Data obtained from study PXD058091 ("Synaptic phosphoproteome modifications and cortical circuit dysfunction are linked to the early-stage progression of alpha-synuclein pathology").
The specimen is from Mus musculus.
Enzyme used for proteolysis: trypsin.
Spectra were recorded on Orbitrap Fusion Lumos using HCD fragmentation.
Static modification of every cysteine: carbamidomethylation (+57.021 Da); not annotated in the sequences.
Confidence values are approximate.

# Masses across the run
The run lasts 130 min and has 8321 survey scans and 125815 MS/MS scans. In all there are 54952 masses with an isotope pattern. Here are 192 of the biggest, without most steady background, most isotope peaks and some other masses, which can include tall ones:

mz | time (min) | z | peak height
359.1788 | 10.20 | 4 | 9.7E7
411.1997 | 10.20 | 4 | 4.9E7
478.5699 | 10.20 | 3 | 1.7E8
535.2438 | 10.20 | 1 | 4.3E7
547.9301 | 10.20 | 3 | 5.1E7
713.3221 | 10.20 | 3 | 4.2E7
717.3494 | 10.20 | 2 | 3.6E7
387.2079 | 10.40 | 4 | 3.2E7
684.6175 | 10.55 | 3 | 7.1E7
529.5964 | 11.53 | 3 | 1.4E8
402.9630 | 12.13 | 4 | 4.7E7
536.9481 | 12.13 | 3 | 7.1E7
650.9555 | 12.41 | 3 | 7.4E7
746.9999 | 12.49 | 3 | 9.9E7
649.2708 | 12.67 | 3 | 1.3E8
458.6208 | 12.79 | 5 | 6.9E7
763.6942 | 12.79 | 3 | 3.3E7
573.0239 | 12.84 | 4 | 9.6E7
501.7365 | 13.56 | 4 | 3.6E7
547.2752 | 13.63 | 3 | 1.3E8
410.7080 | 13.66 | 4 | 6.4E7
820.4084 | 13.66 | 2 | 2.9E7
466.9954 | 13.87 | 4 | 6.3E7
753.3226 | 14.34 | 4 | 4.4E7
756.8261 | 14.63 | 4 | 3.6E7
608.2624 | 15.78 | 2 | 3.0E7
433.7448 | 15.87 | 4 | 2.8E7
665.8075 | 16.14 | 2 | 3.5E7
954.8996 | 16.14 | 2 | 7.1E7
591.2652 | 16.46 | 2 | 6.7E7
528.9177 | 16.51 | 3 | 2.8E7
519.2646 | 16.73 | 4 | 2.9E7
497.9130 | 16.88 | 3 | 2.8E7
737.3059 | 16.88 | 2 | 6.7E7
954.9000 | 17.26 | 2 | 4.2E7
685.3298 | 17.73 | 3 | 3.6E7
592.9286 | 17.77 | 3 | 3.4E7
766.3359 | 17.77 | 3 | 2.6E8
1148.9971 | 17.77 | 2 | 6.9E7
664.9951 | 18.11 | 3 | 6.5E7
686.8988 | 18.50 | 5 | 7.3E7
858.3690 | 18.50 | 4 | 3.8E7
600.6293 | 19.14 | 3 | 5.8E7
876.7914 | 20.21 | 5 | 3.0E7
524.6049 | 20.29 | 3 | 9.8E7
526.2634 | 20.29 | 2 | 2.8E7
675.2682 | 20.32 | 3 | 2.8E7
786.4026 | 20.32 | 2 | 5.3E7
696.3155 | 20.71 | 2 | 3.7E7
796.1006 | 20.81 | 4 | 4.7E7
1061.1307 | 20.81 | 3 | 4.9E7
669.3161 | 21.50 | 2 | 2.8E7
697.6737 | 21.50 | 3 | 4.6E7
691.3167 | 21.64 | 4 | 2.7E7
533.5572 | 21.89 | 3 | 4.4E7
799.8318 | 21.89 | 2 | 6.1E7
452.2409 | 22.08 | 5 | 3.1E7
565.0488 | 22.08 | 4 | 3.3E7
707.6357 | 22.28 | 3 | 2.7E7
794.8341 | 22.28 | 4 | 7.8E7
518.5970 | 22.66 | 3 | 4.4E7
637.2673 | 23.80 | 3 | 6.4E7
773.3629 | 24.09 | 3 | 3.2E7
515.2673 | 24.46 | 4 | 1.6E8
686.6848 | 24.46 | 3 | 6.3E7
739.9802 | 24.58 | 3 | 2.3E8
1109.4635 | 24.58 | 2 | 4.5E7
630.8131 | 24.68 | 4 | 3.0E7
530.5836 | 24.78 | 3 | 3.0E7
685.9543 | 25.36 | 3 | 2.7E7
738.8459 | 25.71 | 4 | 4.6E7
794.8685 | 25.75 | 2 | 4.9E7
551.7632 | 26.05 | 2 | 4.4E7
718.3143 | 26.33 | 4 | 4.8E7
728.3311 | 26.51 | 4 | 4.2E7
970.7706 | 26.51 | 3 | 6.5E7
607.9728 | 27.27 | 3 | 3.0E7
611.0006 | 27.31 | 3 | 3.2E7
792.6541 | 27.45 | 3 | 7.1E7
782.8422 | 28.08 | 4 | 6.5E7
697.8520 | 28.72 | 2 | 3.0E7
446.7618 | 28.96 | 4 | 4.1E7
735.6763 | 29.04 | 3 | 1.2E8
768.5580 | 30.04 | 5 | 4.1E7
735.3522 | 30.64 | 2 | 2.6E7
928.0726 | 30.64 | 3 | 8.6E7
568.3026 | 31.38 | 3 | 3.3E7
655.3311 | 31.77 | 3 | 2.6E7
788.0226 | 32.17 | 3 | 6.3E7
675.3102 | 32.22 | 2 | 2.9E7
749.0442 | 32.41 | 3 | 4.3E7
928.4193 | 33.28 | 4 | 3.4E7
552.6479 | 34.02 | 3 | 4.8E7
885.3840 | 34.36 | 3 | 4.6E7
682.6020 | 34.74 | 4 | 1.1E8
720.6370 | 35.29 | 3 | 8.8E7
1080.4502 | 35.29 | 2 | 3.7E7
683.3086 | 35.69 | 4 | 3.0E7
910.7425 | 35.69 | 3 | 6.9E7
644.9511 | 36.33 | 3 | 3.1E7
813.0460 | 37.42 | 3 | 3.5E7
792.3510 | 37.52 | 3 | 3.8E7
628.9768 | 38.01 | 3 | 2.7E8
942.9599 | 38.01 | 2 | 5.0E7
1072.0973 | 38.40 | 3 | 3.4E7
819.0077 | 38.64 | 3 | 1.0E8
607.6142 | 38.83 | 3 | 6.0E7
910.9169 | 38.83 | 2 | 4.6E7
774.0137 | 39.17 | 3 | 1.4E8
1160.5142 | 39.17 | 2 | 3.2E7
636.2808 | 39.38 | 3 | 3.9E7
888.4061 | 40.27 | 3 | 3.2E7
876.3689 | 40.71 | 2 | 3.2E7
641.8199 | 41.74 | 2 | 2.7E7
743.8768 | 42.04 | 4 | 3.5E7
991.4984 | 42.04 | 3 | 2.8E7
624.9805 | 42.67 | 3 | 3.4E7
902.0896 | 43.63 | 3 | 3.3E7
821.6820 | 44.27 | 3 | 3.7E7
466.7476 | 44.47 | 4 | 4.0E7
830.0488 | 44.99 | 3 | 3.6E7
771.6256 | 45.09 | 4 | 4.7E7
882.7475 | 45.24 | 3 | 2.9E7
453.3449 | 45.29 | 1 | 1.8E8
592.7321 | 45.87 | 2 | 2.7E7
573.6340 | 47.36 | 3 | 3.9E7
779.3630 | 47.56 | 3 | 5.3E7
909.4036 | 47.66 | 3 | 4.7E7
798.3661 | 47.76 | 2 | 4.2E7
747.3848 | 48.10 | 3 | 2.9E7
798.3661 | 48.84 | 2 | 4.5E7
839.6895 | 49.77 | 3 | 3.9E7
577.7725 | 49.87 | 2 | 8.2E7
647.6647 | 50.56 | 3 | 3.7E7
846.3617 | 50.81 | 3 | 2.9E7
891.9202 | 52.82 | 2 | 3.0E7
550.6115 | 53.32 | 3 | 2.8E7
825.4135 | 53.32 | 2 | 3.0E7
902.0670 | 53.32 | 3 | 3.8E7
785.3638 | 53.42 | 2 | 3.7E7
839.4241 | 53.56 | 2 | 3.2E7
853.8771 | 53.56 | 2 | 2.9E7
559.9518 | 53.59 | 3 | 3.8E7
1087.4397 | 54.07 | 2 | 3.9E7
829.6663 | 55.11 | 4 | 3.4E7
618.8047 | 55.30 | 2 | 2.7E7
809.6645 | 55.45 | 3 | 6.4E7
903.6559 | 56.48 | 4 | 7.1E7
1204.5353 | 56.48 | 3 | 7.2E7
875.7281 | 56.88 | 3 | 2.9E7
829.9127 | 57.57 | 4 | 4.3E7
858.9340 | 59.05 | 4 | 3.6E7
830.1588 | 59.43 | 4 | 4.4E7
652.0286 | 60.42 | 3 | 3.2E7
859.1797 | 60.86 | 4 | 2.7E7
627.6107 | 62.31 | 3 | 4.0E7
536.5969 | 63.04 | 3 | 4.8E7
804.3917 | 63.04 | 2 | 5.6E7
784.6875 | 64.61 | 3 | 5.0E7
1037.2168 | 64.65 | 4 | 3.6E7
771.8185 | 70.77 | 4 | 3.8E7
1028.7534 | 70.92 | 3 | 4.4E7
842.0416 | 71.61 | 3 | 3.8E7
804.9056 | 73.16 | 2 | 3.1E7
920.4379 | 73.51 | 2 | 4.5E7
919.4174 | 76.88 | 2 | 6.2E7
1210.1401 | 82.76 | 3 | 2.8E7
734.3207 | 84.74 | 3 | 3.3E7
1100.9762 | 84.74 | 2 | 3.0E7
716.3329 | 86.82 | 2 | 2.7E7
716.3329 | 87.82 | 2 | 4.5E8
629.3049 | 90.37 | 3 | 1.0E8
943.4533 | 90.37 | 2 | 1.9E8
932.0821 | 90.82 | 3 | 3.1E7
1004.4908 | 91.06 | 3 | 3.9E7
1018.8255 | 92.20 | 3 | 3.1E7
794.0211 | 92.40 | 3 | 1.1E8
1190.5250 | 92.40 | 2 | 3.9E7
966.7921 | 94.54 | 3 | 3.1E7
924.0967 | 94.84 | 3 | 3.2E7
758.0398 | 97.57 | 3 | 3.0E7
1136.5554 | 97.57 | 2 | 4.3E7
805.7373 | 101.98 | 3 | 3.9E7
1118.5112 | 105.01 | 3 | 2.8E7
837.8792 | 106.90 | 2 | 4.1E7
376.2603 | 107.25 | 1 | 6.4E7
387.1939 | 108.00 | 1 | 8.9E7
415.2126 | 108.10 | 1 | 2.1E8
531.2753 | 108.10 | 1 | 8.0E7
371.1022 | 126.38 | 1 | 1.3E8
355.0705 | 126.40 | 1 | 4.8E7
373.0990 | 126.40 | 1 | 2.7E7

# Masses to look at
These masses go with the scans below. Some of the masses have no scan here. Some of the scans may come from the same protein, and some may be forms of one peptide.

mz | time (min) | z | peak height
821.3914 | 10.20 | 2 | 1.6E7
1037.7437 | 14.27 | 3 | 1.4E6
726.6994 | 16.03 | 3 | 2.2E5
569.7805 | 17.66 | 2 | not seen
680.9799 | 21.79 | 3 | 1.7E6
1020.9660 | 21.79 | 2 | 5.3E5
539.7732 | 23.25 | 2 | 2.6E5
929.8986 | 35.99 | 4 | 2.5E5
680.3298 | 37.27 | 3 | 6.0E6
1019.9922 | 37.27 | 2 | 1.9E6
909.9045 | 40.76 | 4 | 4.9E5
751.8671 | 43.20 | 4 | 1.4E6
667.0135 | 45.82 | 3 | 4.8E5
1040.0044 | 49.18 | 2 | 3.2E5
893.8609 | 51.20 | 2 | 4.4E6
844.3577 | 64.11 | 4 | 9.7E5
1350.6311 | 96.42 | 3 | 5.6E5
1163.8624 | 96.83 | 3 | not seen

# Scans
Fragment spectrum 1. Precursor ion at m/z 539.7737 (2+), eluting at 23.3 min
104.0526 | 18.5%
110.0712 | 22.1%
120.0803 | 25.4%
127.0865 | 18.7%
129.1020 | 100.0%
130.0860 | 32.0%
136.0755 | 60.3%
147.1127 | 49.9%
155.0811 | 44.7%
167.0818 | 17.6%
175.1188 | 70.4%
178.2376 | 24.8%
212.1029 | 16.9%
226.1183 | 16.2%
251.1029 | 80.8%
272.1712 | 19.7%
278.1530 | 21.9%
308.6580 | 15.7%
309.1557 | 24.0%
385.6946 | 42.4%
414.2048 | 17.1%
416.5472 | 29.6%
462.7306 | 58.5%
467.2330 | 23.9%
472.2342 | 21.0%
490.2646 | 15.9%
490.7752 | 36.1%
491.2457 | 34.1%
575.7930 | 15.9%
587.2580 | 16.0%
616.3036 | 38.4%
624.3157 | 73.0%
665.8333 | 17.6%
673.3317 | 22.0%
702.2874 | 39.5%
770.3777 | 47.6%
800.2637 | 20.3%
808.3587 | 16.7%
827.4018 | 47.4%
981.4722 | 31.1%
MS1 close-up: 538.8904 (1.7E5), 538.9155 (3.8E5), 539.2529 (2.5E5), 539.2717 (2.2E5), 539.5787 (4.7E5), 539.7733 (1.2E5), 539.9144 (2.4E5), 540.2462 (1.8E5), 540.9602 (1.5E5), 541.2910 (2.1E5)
Rank 1: PGPGPGPGASER
Match confidence: 90%
Matched peaks:
a2	127.0865
b2	155.0811
y1	175.1188
internal GPG	212.1029
internal PGA	226.1183
y6++	308.6580
b4	309.1557
y8++	385.6946
y9++	414.2048
y10++	462.7306
y11++	491.2457
y6	616.3036
y7	673.3317
y8	770.3777
y9	827.4018
y11	981.4722

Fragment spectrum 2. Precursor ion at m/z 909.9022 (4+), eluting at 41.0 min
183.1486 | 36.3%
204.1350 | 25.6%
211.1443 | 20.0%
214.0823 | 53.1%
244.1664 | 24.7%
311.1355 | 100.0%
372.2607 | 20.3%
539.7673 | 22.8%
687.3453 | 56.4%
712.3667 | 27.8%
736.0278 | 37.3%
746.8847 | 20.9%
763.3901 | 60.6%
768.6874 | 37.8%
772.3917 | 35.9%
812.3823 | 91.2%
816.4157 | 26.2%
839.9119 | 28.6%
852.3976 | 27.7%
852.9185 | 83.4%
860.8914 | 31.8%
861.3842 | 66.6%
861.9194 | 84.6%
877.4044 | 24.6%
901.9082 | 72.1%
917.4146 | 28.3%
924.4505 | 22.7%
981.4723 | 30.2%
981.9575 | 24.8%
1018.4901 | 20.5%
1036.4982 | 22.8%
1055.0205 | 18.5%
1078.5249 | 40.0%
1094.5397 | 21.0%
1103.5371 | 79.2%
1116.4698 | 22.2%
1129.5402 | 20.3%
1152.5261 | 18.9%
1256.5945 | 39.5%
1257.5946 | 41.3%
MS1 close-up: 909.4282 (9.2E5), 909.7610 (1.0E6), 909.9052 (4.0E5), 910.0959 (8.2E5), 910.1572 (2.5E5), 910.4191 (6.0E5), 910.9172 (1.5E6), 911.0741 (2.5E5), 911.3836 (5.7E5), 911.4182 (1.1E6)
Rank 1: RDSDMAS(ph)HIQQPGGHGNPGPAPSPSPGPGPGPGASER
Match confidence: 30%
Not ruled out: RDS(ph)DMASHIQQPGGHGNPGPAPSPSPGPGPGPGASER (prob. 25%)
Positional isomers that this scan does not fully resolve.
Matched peaks for the first candidate:
y12++	539.7673
y10	924.4505
y11	981.4723
y12	1078.5249

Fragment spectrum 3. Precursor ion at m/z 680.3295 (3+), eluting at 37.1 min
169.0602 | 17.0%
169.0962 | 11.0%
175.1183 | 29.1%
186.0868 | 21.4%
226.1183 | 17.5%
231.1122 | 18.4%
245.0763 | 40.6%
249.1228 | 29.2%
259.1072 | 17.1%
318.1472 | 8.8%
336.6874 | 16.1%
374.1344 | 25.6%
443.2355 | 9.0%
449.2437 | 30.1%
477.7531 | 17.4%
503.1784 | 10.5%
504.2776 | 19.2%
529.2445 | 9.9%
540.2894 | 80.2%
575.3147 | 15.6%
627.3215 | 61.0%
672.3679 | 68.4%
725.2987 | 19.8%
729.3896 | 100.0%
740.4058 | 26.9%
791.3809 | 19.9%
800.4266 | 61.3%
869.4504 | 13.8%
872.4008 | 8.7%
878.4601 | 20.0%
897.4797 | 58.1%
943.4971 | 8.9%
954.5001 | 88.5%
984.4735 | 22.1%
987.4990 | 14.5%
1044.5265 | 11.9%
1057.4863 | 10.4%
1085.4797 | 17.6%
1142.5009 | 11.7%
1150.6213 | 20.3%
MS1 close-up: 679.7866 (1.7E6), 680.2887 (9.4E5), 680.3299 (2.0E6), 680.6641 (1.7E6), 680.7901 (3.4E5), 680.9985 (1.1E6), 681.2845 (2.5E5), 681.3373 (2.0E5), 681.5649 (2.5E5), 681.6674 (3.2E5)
Rank 1: GQGTLQHS(ph)PVGPAGPASIER
Match confidence: 75%
Not ruled out: GQGT(ph)LQHSPVGPAGPASIER (prob. 20%)
Positional isomers that this scan does not fully resolve.
Matched peaks for the first candidate:
b2-NH3	169.0602
internal PA	169.0962
y1	175.1183
b2	186.0868
internal GPA	226.1183
y6++	336.6874
y9++	449.2437
y10++	477.7531
y4	504.2776
y5	575.3147
y6	672.3679
y7	729.3896
b8-H3PO4	791.3809
y8	800.4266
y18-H3PO4++	878.4601
y9	897.4797
y10	954.5001
b10-H3PO4	987.4990
b11-H3PO4	1044.5265
a10	1057.4863
b10	1085.4797
b11	1142.5009
y12	1150.6213

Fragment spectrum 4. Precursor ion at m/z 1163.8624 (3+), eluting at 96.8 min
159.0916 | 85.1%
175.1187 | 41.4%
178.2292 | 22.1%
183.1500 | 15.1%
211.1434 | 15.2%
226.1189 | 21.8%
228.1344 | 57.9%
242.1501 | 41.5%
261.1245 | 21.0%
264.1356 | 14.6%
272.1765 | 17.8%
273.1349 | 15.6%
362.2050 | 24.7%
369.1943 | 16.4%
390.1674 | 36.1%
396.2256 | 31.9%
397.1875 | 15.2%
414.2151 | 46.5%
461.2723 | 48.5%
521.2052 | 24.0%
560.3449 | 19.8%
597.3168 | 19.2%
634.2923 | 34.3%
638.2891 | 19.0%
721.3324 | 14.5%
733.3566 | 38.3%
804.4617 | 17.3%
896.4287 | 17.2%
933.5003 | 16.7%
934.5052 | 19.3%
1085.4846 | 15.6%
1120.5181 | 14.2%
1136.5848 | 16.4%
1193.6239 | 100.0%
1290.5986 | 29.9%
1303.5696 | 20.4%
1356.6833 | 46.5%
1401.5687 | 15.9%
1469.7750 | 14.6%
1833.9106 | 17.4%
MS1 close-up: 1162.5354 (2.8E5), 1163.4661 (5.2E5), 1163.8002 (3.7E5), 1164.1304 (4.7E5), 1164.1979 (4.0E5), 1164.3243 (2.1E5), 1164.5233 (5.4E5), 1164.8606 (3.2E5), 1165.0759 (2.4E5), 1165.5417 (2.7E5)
Rank 1: LQSTEFS(ph)PSGSEAGS(ph)PGLQIYPYEMLVVTNK
Match confidence: 45%
Not ruled out: LQS(ph)TEFSPSGSEAGS(ph)PGLQIYPYEMLVVTNK (prob. 10%); LQSTEFSPS(ph)GSEAGS(ph)PGLQIYPYEMLVVTNK (prob. 5%); LQST(ph)EFSPSGSEAGS(ph)PGLQIYPYEMLVVTNK (prob. 5%)
Positional isomers that this scan does not fully resolve.
Matched peaks for the first candidate:
b2	242.1501
y3	362.2050
internal PYE	390.1674
internal PGLQ	396.2256
y4	461.2723
internal PYEM	521.2052
y5	560.3449
y10++	597.3168
internal PYEML	634.2923
internal PYEMLV	733.3566
y7	804.4617
y8	933.5003
y8 iso1	934.5052
y10	1193.6239
b13-H3PO4	1303.5696
y11	1356.6833
b13	1401.5687
y12	1469.7750

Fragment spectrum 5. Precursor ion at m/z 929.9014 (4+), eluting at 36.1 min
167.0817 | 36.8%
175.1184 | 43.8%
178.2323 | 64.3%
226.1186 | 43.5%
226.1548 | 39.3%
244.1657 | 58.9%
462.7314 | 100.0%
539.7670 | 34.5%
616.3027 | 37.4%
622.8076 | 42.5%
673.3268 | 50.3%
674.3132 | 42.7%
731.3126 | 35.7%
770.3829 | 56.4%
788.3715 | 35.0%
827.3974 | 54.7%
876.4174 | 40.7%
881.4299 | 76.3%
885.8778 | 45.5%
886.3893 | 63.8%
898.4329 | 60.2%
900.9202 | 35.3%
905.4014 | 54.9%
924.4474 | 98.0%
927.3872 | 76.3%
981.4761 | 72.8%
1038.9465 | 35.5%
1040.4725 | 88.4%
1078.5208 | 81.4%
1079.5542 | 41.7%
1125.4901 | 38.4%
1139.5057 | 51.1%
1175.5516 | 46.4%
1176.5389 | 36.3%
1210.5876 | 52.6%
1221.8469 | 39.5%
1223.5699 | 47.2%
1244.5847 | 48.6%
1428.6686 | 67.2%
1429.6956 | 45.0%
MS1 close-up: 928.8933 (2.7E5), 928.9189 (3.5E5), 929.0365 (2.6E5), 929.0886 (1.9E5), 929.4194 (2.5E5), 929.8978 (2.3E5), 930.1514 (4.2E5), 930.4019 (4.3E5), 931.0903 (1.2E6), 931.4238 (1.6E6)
Relative to scan 1, the neutral mass is about 2638.04 Da heavier. Shared peaks include that scan's y1, y6, y7, y8, y9, y10++ and y11.
Rank 1: RDSDMAS(ph)HIQQPGGHGNPGPAPSPS(ph)PGPGPGPGASER
Match confidence: 55%
Not ruled out: RDS(ph)DMASHIQQPGGHGNPGPAPSPS(ph)PGPGPGPGASER (prob. 15%); RDSDMAS(ph)HIQQPGGHGNPGPAPS(ph)PSPGPGPGPGASER (prob. 10%)
Positional isomers that this scan does not fully resolve.
Matched peaks for the first candidate:
y1	175.1184
internal QP	226.1186
y10++	462.7314
y12++	539.7670
y6	616.3027
y14-H3PO4++	622.8076
y7	673.3268
y8	770.3829
y9	827.3974
b17-H3PO4++	885.8778
prec-H3PO4++++	905.4014
y10	924.4474
y11	981.4761
y12	1078.5208
y14-H3PO4	1244.5847
y16-H3PO4	1428.6686

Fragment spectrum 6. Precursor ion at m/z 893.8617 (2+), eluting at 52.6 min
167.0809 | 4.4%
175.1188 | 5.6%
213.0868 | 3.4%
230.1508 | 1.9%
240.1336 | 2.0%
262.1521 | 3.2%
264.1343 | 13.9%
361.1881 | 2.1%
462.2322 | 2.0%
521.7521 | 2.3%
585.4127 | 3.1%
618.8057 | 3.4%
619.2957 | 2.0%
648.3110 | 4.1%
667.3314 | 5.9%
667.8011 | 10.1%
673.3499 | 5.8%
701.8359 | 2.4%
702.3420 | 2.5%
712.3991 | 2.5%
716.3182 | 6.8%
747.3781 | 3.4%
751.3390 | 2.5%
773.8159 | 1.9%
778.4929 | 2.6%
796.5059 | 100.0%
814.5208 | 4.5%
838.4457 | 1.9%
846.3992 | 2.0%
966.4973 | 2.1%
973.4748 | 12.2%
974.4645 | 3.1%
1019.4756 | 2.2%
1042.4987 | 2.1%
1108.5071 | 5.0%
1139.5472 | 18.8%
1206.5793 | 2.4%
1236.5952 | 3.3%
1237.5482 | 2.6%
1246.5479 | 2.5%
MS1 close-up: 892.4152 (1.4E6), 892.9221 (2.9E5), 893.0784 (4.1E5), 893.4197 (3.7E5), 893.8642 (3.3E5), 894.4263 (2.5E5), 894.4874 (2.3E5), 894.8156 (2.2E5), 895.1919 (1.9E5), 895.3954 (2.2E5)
Rank 1: STS(ph)PPPS(ph)PEVWAESR
Match confidence: 60%
Not ruled out: S(ph)TSPPPS(ph)PEVWAESR (prob. 20%); ST(ph)SPPPS(ph)PEVWAESR (prob. 20%)
Positional isomers that this scan does not fully resolve.
Matched peaks for the first candidate:
y1	175.1188
y2	262.1521
y4	462.2322
y9-H3PO4++	521.7521
y11-H3PO4++	618.8057
y5	648.3110
y12-H3PO4++	667.3314
y11++	667.8011
y12++	716.3182
y6	747.3781
y8	973.4748
y9-H3PO4	1042.4987
y10-H3PO4	1139.5472
y11-H3PO4	1236.5952

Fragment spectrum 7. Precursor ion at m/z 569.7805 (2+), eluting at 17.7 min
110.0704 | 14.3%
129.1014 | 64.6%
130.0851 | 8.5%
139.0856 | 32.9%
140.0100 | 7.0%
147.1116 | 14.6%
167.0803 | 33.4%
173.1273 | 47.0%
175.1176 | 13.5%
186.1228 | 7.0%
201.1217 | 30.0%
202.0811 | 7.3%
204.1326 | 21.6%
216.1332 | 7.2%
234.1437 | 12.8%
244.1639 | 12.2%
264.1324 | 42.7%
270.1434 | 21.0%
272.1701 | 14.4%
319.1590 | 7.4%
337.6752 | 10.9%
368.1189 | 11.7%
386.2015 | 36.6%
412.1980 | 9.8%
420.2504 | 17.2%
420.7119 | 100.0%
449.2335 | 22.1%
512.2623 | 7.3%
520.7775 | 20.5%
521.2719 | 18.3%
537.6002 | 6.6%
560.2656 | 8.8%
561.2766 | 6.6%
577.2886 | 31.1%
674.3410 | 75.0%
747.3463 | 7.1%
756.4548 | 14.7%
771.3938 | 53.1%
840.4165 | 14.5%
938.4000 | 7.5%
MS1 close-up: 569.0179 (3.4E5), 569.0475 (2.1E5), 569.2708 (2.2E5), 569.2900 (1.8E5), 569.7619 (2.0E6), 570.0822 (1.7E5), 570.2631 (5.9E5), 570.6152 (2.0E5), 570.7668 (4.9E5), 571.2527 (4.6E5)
Rank 1: SNT(ph)PIKVDGK
Match confidence: 90%
Matched peaks:
y1-H2O	129.1014
y1-NH3	130.0851
y1	147.1116
y2-H2O	186.1228
b2	202.0811
y2	204.1326
y3	319.1590
y8-H3PO4++	420.2504
y7	756.4548

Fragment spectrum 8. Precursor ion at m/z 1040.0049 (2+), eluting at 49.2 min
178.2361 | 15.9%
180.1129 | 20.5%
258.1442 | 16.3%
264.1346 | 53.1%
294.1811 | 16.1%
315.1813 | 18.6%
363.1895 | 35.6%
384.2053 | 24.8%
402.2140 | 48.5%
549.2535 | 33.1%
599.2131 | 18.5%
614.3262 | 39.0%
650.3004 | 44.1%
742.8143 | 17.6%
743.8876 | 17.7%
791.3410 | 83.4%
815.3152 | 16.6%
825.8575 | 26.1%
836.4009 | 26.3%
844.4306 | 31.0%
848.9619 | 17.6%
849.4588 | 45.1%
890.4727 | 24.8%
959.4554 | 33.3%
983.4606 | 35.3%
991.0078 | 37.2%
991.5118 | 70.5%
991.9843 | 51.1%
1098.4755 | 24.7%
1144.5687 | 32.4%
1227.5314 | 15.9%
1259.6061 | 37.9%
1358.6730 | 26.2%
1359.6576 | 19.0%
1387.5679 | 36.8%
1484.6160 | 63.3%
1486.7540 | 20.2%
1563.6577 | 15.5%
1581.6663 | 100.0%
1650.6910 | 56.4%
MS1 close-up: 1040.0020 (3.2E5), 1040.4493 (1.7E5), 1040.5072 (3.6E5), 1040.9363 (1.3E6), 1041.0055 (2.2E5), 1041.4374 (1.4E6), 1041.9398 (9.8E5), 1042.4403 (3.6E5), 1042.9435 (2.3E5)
Rank 1: SNT(ph)PIKVDGKDVMPEVNR
Match confidence: 80%
Not ruled out: S(ph)NTPIKVDGKDVMPEVNR (prob. 20%)
Positional isomers that this scan does not fully resolve.
Matched peaks for the first candidate:
y5	614.3262
y13++	743.8876
y7	844.4306
y15++	848.9619
y16-H3PO4++	890.4727
y8	959.4554
prec-H3PO4++	991.0078
prec-H3PO4++ iso1	991.5118
y10	1144.5687
y11	1259.6061
y12	1358.6730
y13	1486.7540

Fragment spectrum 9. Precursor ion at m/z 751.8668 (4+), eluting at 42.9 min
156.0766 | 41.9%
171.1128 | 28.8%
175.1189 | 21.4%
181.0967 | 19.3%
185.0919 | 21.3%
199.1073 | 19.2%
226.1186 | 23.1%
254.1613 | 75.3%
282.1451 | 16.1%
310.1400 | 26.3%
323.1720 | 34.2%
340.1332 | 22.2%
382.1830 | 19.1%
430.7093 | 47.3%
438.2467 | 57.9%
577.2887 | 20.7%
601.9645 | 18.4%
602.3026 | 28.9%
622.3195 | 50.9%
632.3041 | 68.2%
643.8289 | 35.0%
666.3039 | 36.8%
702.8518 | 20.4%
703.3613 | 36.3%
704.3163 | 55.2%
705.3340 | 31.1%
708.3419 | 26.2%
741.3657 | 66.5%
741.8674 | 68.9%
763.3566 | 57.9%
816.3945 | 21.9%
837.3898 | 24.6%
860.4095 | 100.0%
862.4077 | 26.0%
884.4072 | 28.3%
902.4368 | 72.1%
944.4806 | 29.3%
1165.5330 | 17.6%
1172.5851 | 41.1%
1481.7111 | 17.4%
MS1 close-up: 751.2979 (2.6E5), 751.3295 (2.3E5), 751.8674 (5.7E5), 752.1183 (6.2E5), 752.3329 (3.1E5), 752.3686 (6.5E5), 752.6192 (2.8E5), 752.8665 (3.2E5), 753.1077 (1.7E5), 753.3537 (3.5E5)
Rank 1: RPTT(ph)PAPTPTTPPQPPDPSKPPPGPMQH
Match confidence: 65%
Not ruled out: RPT(ph)TPAPTPTTPPQPPDPSKPPPGPMQH (prob. 25%)
Positional isomers that this scan does not fully resolve.
Matched peaks for the first candidate:
y1	156.0766
internal PT-CO	171.1128
internal PT-H2O	181.0967
internal PS	185.0919
internal PT	199.1073
internal PQ	226.1186
b2	254.1613
internal PPD	310.1400
internal PPQ	323.1720
y7++	382.1830
y8++	430.7093
b4-H3PO4	438.2467
y17+++	601.9645
y17+++ iso1	602.3026
internal PTTPPQ	622.3195
internal PPQPPD	632.3041
y6	666.3039
b6	704.3163
y14++	741.3657
y14++ iso1	741.8674
y7	763.3566
y8	860.4095
b8-H2O	884.4072
y17++	902.4368
y11	1172.5851
y14	1481.7111

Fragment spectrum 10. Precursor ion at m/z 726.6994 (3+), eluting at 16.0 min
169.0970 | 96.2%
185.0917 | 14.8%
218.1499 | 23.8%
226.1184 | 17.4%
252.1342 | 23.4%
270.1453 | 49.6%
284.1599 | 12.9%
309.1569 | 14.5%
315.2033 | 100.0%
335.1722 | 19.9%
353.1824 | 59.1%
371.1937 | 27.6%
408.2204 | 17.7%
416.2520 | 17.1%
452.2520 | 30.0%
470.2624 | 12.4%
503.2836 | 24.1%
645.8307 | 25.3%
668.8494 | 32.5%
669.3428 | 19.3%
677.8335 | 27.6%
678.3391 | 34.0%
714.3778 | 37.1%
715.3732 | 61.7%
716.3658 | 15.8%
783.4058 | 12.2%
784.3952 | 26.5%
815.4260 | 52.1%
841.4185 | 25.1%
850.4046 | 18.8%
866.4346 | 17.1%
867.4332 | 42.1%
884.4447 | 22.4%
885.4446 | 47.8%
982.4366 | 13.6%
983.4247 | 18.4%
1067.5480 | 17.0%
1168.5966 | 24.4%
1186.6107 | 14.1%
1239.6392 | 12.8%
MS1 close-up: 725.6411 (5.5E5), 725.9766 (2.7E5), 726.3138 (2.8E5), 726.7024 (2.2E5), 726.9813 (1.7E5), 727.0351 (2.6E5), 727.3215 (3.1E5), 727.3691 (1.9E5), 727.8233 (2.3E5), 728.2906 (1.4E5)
Rank 1: no peptide assigned

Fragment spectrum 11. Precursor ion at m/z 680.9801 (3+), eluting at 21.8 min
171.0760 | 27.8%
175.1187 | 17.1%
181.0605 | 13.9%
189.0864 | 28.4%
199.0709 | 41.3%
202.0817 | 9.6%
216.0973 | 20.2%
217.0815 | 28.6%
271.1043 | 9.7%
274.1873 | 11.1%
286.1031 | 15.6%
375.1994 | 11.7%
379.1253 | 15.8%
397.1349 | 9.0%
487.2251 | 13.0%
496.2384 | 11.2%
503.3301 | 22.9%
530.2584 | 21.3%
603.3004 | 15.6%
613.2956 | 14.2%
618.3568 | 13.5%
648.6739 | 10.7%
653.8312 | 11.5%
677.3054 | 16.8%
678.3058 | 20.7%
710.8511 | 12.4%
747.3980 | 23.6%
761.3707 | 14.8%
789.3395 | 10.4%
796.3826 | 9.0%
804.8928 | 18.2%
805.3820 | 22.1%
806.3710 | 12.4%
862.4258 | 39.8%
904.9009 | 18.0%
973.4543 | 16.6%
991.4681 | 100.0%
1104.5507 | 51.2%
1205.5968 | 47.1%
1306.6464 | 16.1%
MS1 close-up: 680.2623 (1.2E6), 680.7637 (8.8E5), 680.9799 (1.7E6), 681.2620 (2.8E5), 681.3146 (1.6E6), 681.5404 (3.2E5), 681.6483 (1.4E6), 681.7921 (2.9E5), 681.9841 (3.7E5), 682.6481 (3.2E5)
Rank 1: ESSESTNTTIEDEDTKVR
Match confidence: 99%
Matched peaks:
y1	175.1187
a2	189.0864
b2-H2O	199.0709
internal TN	216.0973
b2	217.0815
y2	274.1873
b3-H2O	286.1031
y8++	496.2384
y4	503.3301
y10++	603.3004
y5	618.3568
y11++	653.8312
y12++	710.8511
y6	747.3980
y13++	761.3707
y14-NH3++	796.3826
y14++	804.8928
y7	862.4258
y8-H2O	973.4543
y8	991.4681
y9	1104.5507
y10	1205.5968
y11	1306.6464

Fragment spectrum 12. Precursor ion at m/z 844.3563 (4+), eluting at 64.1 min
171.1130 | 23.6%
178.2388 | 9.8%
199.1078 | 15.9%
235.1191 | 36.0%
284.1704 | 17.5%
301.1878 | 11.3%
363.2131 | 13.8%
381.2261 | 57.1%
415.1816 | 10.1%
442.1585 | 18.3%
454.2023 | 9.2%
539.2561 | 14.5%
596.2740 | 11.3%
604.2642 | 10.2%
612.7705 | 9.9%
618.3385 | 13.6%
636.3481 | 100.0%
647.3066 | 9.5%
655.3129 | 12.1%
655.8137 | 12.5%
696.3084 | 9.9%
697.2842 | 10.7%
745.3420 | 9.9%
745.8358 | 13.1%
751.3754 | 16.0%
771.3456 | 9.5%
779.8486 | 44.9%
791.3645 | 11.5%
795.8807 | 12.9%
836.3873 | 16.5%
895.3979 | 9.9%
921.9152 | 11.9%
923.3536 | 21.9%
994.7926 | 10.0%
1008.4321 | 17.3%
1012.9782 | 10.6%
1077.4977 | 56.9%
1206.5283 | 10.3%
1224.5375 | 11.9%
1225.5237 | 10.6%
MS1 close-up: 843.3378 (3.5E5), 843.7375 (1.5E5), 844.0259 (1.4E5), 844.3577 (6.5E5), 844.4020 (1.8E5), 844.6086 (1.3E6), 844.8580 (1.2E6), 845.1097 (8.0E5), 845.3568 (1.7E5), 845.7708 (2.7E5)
Rank 1: TPSELHNDNFS(ph)LS(ph)TIAEGSHPNDDPSAPHK
Match confidence: 65%
Not ruled out: TPSELHNDNFS(ph)LST(ph)IAEGSHPNDDPSAPHK (prob. 10%)
Positional isomers that this scan does not fully resolve.
Matched peaks for the first candidate:
a2	171.1130
b2	199.1078
internal HP	235.1191
y2	284.1704
y3-H2O	363.2131
y3	381.2261
b4	415.1816
internal PNDD	442.1585
y10++	539.2561
b11-H3PO4++	612.7705
y6-H2O	618.3385
y6	636.3481
b6-H2O	647.3066
y7	751.3754
y15-NH3++	771.3456
y15++	779.8486
y16++	836.3873
b16-H3PO4++	895.3979
b9	1008.4321
y10	1077.4977
b11-H3PO4	1224.5375

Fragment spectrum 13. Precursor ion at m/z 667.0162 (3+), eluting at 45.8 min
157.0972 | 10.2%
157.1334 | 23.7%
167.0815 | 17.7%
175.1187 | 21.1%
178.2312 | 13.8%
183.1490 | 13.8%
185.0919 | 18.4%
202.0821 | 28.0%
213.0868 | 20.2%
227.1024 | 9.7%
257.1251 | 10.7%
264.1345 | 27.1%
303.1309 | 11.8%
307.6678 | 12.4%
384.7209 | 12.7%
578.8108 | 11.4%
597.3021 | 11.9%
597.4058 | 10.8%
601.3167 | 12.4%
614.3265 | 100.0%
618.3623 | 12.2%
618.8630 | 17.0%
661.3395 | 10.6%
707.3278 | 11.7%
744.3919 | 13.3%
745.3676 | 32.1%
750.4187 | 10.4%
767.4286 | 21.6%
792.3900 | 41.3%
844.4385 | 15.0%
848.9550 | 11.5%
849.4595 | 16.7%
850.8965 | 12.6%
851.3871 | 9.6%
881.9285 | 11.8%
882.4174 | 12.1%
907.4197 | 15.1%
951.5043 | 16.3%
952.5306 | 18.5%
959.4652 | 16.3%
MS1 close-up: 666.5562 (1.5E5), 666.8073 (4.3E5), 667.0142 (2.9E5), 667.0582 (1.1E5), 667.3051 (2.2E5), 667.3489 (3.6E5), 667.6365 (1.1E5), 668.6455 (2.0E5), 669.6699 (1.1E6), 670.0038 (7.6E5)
Rank 1: SNTPIKVDGKDVMPEVNR
Match confidence: 90%
Matched peaks:
y1	175.1187
b2	202.0821
b3	303.1309
y5++	307.6678
y5-NH3	597.3021
y5	614.3265
prec-NH3+++	661.3395
y6	745.3676
y7	844.4385
y15++	848.9550
y15++ iso1	849.4595
y8	959.4652

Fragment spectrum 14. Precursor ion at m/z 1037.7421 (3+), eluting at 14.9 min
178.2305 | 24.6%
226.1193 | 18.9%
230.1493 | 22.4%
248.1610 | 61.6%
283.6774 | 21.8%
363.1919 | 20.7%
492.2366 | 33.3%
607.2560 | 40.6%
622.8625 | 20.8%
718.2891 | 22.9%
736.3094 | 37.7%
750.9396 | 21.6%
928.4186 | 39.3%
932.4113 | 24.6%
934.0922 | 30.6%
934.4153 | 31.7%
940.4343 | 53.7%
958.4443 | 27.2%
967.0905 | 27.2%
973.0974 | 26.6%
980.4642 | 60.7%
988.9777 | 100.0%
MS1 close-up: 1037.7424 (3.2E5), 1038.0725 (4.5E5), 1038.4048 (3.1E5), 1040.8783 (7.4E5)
Rank 1: not identified

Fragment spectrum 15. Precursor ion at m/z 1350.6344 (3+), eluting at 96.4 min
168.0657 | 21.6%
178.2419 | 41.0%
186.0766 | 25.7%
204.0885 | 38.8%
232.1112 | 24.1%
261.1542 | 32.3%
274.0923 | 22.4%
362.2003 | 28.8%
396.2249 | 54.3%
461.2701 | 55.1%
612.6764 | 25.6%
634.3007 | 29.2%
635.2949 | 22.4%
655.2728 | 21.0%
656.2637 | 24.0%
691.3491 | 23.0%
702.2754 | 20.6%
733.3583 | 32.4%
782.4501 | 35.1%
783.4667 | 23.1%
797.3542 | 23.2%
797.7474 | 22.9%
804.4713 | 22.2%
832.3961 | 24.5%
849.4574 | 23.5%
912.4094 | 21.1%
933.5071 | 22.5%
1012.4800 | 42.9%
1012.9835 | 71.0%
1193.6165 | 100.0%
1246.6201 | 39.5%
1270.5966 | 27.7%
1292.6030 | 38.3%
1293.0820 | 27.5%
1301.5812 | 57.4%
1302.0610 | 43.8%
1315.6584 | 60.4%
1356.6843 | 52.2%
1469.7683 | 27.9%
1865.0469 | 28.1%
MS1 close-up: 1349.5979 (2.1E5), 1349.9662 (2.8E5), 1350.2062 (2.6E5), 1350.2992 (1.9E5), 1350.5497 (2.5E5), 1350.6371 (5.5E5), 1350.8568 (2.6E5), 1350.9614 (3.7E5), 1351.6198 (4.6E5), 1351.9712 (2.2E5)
Rank 1: TTLS(ph)RLQSTEFS(ph)PSGSEAGSPGLQIYPYEMLVVTNK isolated at M+2
Match confidence: 15%
Not ruled out: T(ph)TLSRLQSTEFS(ph)PSGSEAGSPGLQIYPYEMLVVTNK isolated at M+2 (prob. 15%); TTLS(ph)RLQSTEFSPSGSEAGS(ph)PGLQIYPYEMLVVTNK isolated at M+2 (prob. 10%); TT(ph)LSRLQSTEFS(ph)PSGSEAGSPGLQIYPYEMLVVTNK isolated at M+2 (prob. 10%)
Positional isomers that this scan does not fully resolve.
Matched peaks for the first candidate:
y2	261.1542
y3	362.2003
internal PGLQ	396.2249
y4	461.2701
internal PYEMLV	733.3583
b7-H3PO4	782.4501
y7	804.4713
y8	933.5071
y10	1193.6165
b11-H3PO4	1246.6201
y11	1356.6843
y12	1469.7683

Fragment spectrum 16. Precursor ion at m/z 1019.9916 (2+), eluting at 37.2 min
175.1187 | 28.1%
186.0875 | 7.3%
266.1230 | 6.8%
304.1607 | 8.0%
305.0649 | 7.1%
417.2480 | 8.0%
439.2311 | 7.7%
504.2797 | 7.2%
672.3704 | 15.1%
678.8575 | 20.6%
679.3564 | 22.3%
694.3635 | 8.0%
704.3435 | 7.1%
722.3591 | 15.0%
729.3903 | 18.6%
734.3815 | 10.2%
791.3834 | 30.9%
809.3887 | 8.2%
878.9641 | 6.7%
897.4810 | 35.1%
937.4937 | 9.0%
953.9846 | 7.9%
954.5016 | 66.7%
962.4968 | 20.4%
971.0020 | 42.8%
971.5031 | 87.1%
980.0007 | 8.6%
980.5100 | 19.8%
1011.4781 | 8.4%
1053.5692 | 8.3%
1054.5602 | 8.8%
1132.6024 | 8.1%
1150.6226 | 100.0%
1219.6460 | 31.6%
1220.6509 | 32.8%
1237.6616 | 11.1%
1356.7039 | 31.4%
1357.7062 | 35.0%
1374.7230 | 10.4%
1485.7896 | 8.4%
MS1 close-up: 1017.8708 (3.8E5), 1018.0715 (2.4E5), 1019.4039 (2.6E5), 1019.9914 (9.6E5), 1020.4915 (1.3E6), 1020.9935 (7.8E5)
Rank 1: GQGTLQHS(ph)PVGPAGPASIER
Match confidence: 99%
Matched peaks:
y1	175.1187
b2	186.0875
internal QH	266.1230
y2	304.1607
internal HS(ph)	305.0649
y3	417.2480
b5-H2O	439.2311
y4	504.2797
y6	672.3704
y14-H3PO4++	678.8575
y14-H3PO4++ iso1	679.3564
a7	694.3635
b7-H2O	704.3435
b7	722.3591
y7	729.3903
b8-H3PO4	791.3834
y9	897.4810
y10	954.5016
prec-H3PO4++	971.0020
prec-H3PO4++ iso1	971.5031
prec-NH3++	1011.4781
y11	1053.5692
y12-H2O	1132.6024
y12	1150.6226
y13-H3PO4	1219.6460
y13-H3PO4 iso1	1220.6509
y14-H3PO4	1356.7039
y14-H3PO4 iso1	1357.7062

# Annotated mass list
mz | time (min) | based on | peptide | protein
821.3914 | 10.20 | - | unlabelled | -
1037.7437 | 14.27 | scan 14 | unlabelled | -
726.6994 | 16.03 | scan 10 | unlabelled | -
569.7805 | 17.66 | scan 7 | SNT(ph)PIKVDGK | Gpi
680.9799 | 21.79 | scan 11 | ESSESTNTTIEDEDTKVR | Camk2a
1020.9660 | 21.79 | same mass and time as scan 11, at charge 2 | ESSESTNTTIEDEDTKVR | Camk2a
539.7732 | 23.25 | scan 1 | PGPGPGPGASER | Slc7a10
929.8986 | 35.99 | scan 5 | RDSDMAS(ph)HIQQPGGHGNPGPAPSPS(ph)PGPGPGPGASER (uncertain) | Slc7a10, if the peptide is right
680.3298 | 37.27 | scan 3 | GQGTLQHS(ph)PVGPAGPASIER (site uncertain) | Cstf2
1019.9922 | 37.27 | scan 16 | GQGTLQHS(ph)PVGPAGPASIER | Cstf2
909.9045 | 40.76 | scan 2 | RDSDMAS(ph)HIQQPGGHGNPGPAPSPSPGPGPGPGASER (only a guess) | Slc7a10, if the peptide is right
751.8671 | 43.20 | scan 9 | RPTT(ph)PAPTPTTPPQPPDPSKPPPGPMQH (site uncertain) | Ppp1r11
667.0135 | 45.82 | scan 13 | SNTPIKVDGKDVMPEVNR | Gpi
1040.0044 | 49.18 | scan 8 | SNT(ph)PIKVDGKDVMPEVNR (site uncertain) | Gpi
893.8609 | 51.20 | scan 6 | STS(ph)PPPS(ph)PEVWAESR (site uncertain) | Dmtn
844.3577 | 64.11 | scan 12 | TPSELHNDNFS(ph)LS(ph)TIAEGSHPNDDPSAPHK (uncertain) | Cspg5, if the peptide is right
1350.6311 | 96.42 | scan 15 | TTLS(ph)RLQSTEFS(ph)PSGSEAGSPGLQIYPYEMLVVTNK isolated at M+2 (only a guess) | a variant or close relative of Dmtn, if the peptide is right
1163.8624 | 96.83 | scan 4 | LQSTEFS(ph)PSGSEAGS(ph)PGLQIYPYEMLVVTNK (only a guess) | a variant or close relative of Dmtn, if the peptide is right

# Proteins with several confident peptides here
- Scans 7, 8 and 13: 2 peptides of Glucose-6-phosphate isomerase (Gpi, P06745). These scans cover residues 107-124 of its 558 residues.